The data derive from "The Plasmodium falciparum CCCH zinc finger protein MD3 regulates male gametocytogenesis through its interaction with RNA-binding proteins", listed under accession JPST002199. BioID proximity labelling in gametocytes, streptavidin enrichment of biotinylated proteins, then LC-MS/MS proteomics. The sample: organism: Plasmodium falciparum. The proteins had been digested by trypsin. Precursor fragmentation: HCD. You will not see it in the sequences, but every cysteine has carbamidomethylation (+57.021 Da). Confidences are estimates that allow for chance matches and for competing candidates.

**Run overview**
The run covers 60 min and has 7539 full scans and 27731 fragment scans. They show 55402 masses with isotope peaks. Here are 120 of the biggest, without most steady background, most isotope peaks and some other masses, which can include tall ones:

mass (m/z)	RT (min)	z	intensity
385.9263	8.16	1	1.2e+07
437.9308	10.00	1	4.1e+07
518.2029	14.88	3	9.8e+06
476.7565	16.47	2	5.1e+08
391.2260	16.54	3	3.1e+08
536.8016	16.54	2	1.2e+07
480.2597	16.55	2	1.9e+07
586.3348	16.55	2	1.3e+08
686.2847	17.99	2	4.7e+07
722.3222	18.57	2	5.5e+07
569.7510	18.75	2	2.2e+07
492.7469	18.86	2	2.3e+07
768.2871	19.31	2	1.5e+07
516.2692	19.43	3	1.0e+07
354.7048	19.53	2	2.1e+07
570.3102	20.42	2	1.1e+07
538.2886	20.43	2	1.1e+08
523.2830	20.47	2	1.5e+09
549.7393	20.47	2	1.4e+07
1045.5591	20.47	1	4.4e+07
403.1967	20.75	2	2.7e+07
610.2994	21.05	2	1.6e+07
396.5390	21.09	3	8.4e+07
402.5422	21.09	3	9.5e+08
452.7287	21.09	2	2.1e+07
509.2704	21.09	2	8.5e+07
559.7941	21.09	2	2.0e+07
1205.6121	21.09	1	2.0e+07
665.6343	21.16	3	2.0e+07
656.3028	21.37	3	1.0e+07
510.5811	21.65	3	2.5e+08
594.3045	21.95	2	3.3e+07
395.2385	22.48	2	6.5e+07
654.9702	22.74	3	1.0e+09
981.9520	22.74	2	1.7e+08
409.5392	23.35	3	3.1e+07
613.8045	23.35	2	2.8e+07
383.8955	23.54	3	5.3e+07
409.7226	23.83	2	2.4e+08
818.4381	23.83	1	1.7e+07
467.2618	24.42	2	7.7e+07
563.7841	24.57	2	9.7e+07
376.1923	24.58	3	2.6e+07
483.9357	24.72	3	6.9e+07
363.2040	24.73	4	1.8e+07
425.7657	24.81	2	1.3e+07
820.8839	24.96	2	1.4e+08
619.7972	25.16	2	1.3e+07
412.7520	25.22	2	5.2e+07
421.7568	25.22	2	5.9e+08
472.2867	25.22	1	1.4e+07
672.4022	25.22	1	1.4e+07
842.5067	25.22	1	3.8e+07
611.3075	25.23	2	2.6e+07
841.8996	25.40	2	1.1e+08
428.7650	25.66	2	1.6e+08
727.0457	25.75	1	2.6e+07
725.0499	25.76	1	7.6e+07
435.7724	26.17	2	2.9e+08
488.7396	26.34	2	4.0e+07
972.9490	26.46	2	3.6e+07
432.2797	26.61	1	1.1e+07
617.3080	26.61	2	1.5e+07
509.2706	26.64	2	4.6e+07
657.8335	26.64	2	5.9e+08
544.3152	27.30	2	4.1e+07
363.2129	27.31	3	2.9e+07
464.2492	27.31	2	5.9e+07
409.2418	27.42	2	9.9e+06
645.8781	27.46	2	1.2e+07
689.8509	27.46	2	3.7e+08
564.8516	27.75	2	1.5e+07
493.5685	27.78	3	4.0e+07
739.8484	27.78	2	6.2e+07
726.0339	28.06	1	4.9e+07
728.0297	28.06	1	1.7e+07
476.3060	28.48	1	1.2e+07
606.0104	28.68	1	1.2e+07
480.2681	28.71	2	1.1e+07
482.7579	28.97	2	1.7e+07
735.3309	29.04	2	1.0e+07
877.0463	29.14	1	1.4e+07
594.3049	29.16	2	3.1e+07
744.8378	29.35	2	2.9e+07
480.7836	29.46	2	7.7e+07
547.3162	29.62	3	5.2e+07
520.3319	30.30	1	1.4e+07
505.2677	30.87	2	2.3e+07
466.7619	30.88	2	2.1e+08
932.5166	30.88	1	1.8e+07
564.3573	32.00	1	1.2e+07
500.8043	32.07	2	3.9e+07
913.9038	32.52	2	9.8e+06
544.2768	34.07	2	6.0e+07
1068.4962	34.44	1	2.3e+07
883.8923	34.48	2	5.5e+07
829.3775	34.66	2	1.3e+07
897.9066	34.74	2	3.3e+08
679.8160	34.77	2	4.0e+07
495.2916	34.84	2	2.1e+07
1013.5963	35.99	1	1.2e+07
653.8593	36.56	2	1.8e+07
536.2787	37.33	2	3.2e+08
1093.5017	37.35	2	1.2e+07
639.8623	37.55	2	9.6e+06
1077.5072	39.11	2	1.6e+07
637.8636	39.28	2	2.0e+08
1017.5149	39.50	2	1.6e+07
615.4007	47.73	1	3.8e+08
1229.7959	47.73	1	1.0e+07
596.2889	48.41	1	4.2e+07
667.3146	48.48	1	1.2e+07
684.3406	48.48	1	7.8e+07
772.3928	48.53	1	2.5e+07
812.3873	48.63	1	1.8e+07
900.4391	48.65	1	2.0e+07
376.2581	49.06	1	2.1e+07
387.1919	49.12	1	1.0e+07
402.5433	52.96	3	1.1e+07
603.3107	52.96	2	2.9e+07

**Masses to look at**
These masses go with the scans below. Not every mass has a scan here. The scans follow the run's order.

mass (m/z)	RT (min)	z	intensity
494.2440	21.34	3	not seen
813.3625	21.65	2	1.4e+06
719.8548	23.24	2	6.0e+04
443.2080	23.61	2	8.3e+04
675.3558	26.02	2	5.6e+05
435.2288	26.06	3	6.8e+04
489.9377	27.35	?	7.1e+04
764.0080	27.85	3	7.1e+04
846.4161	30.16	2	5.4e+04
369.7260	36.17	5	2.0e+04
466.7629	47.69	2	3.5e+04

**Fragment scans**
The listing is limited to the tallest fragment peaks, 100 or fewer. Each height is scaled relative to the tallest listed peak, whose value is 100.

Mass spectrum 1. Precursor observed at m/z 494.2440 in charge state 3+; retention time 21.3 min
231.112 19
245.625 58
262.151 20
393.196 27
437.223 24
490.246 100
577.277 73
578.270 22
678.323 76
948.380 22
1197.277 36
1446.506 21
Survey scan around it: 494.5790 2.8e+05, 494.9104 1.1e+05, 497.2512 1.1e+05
Leading candidate: VKAENNFTSPMSR
ID confidence: 90%
Peak identities: 245.625 y4^2; 262.151 y2; 393.196 y3; 490.246 y4; 577.277 y5; 678.323 y6

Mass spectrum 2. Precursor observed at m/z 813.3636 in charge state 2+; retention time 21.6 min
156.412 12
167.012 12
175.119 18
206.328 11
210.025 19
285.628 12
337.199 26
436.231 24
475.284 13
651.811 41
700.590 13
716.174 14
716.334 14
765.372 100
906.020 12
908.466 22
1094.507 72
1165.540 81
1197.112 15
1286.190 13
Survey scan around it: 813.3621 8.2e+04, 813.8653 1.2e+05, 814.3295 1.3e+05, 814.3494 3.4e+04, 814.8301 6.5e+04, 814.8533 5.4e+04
Leading candidate: unidentified

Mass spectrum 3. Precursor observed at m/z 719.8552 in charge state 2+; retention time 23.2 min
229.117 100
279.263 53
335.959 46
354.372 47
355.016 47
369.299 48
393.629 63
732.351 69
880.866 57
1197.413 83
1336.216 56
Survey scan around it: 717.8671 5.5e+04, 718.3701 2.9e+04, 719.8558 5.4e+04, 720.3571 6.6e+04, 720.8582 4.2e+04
Leading candidate: VEITYTPSDGTQK
ID confidence: 50%
Peak identities: 229.117 b2; 732.351 y7

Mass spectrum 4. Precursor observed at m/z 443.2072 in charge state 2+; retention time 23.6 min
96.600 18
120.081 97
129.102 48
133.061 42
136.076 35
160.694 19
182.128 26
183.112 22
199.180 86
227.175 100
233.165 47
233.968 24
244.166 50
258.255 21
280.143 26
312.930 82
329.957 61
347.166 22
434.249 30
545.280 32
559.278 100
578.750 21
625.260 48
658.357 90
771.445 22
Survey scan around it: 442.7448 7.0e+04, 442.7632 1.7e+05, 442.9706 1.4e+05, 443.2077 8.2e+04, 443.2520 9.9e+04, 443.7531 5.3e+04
Leading candidate: not identified

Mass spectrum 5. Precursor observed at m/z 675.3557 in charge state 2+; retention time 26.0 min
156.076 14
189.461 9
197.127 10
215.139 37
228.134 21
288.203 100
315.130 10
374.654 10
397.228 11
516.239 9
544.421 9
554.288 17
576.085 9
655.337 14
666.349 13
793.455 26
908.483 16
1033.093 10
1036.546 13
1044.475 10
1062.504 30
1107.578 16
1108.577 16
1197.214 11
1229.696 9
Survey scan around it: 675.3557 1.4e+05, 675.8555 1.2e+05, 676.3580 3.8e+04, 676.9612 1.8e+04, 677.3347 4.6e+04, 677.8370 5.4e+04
Leading candidate: EIAQDFK(+14.02)TDLR
ID confidence: 80%
Alternative assignments: EIAQDFKTD(+14.02)LR (5%)
The fragments leave the site open.
Peak identities for the leading candidate: 215.139 a2; 288.203 y2; 315.130 internal-AQD; 397.228 y6^2; 554.288 y9^2; 666.349 parent-18^2; 793.455 y6; 908.483 y7; 1036.546 y8; 1062.504 b9; 1107.578 y9; 1108.577 y9+i

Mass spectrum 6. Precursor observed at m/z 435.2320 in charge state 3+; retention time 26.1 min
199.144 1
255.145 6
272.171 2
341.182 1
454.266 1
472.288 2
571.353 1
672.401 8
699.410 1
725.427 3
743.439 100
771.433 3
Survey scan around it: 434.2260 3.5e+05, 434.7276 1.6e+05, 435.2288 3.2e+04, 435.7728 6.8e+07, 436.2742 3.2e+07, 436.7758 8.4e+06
Leading candidate: not identified

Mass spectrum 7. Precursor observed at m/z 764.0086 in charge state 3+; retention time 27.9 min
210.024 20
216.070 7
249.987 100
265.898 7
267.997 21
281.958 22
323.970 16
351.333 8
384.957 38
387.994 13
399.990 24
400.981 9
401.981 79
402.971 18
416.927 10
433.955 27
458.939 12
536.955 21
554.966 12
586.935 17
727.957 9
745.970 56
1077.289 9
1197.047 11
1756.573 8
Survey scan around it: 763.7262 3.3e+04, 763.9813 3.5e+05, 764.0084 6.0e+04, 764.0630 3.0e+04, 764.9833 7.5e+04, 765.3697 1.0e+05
Leading candidate: not identified

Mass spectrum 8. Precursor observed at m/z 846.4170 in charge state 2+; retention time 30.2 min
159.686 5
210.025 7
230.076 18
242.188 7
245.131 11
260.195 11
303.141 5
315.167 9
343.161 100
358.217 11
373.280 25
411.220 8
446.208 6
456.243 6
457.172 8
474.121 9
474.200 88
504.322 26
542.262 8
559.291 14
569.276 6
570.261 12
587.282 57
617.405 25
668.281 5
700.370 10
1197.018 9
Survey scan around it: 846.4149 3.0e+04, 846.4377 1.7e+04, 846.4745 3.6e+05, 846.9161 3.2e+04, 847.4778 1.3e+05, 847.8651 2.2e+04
Leading candidate: NDIMEENTQNLK(+14.02)TK
ID confidence: 45%
Peak identities: 230.076 b2; 245.131 internal-IM; 315.167 a3; 343.161 b3; 446.208 a4; 457.172 b4-17; 474.200 b4; 617.405 y5

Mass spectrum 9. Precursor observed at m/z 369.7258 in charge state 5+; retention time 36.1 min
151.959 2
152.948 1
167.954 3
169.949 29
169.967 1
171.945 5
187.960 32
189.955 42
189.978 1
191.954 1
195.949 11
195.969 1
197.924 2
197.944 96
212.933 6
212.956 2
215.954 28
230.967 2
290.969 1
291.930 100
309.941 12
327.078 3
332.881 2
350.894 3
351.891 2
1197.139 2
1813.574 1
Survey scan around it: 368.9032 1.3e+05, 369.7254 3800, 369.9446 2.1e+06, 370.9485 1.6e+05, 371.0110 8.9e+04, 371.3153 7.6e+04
Leading candidate: no confident match

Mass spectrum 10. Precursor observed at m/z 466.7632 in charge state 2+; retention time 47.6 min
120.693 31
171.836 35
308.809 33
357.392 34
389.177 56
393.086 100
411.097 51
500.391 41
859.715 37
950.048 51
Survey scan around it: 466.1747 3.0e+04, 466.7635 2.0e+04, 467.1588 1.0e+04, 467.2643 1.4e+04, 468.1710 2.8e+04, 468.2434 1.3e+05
Leading candidate: unknown

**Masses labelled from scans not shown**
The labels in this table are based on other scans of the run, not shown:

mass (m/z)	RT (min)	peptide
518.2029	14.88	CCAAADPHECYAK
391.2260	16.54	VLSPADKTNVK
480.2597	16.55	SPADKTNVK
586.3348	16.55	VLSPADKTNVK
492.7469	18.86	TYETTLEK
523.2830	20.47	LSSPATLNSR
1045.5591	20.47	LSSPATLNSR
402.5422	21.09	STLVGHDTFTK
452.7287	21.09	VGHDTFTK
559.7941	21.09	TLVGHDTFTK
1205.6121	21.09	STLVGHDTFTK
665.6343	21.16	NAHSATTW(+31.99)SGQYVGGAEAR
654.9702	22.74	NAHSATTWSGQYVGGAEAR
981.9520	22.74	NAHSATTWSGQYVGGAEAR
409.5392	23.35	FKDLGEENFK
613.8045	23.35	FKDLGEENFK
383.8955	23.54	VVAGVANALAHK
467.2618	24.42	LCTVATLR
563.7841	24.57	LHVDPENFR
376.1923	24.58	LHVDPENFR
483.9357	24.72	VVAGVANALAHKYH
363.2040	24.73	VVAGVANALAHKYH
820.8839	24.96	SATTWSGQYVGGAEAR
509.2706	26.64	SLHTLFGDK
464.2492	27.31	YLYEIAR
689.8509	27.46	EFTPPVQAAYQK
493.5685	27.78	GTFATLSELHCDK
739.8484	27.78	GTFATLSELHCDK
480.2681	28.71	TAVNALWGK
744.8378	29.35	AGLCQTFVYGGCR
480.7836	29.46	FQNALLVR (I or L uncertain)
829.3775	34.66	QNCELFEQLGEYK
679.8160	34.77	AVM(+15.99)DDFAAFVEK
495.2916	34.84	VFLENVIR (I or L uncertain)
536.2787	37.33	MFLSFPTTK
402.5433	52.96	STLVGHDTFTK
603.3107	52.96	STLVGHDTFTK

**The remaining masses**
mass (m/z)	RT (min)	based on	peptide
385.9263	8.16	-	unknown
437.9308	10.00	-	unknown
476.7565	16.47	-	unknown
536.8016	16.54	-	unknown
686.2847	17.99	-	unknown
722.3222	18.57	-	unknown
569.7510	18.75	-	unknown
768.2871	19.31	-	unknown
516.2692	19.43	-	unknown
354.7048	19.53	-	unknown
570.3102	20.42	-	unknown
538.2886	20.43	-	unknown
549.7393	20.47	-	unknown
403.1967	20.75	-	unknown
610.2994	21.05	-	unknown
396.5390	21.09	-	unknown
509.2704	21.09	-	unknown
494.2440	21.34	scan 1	VKAENNFTSPMSR
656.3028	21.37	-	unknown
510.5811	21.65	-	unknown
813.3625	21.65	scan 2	unknown
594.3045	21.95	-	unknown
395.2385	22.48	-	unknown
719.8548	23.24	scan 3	VEITYTPSDGTQK (uncertain)
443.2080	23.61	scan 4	unknown
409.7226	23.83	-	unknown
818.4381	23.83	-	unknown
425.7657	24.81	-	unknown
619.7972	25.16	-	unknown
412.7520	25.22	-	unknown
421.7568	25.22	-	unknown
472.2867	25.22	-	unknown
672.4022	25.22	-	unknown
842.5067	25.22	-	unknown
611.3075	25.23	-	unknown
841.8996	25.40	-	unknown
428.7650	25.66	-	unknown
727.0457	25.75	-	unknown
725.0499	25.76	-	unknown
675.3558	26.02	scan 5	EIAQDFK(+14.02)TDLR (site uncertain)
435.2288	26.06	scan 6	unknown
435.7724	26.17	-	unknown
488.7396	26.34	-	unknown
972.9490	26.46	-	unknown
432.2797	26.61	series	probably a PEG-type polymer or detergent, one of a series with steps of C2H4O
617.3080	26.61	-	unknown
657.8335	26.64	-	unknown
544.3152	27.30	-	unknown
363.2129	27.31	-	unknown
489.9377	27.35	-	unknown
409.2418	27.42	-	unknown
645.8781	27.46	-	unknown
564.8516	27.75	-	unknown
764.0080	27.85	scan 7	unknown
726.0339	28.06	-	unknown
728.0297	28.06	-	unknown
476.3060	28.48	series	probably a PEG-type polymer or detergent, one of a series with steps of C2H4O
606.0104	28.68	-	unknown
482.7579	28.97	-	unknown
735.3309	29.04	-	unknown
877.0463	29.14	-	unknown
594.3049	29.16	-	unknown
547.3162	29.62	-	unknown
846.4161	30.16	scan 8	NDIMEENTQNLK(+14.02)TK (only a guess)
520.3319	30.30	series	probably a PEG-type polymer or detergent, one of a series with steps of C2H4O
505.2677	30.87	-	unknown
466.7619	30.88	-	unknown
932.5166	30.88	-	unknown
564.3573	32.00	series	probably a PEG-type polymer or detergent, one of a series with steps of C2H4O
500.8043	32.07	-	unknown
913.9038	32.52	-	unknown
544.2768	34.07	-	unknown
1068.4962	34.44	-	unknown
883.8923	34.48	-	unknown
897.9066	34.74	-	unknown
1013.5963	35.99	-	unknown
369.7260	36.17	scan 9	unknown
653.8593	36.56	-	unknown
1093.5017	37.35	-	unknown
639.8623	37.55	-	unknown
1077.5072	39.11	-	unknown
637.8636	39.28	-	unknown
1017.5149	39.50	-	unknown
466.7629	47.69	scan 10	unknown
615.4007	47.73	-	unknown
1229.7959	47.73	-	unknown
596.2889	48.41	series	probably a PEG-type polymer or detergent, one of a series with steps of C2H4O
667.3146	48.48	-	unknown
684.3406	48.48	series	probably a PEG-type polymer or detergent, one of a series with steps of C2H4O
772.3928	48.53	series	probably a PEG-type polymer or detergent, one of a series with steps of C2H4O
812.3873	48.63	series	probably a PEG-type polymer or detergent, one of a series with steps of C2H4O
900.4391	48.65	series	probably a PEG-type polymer or detergent, one of a series with steps of C2H4O
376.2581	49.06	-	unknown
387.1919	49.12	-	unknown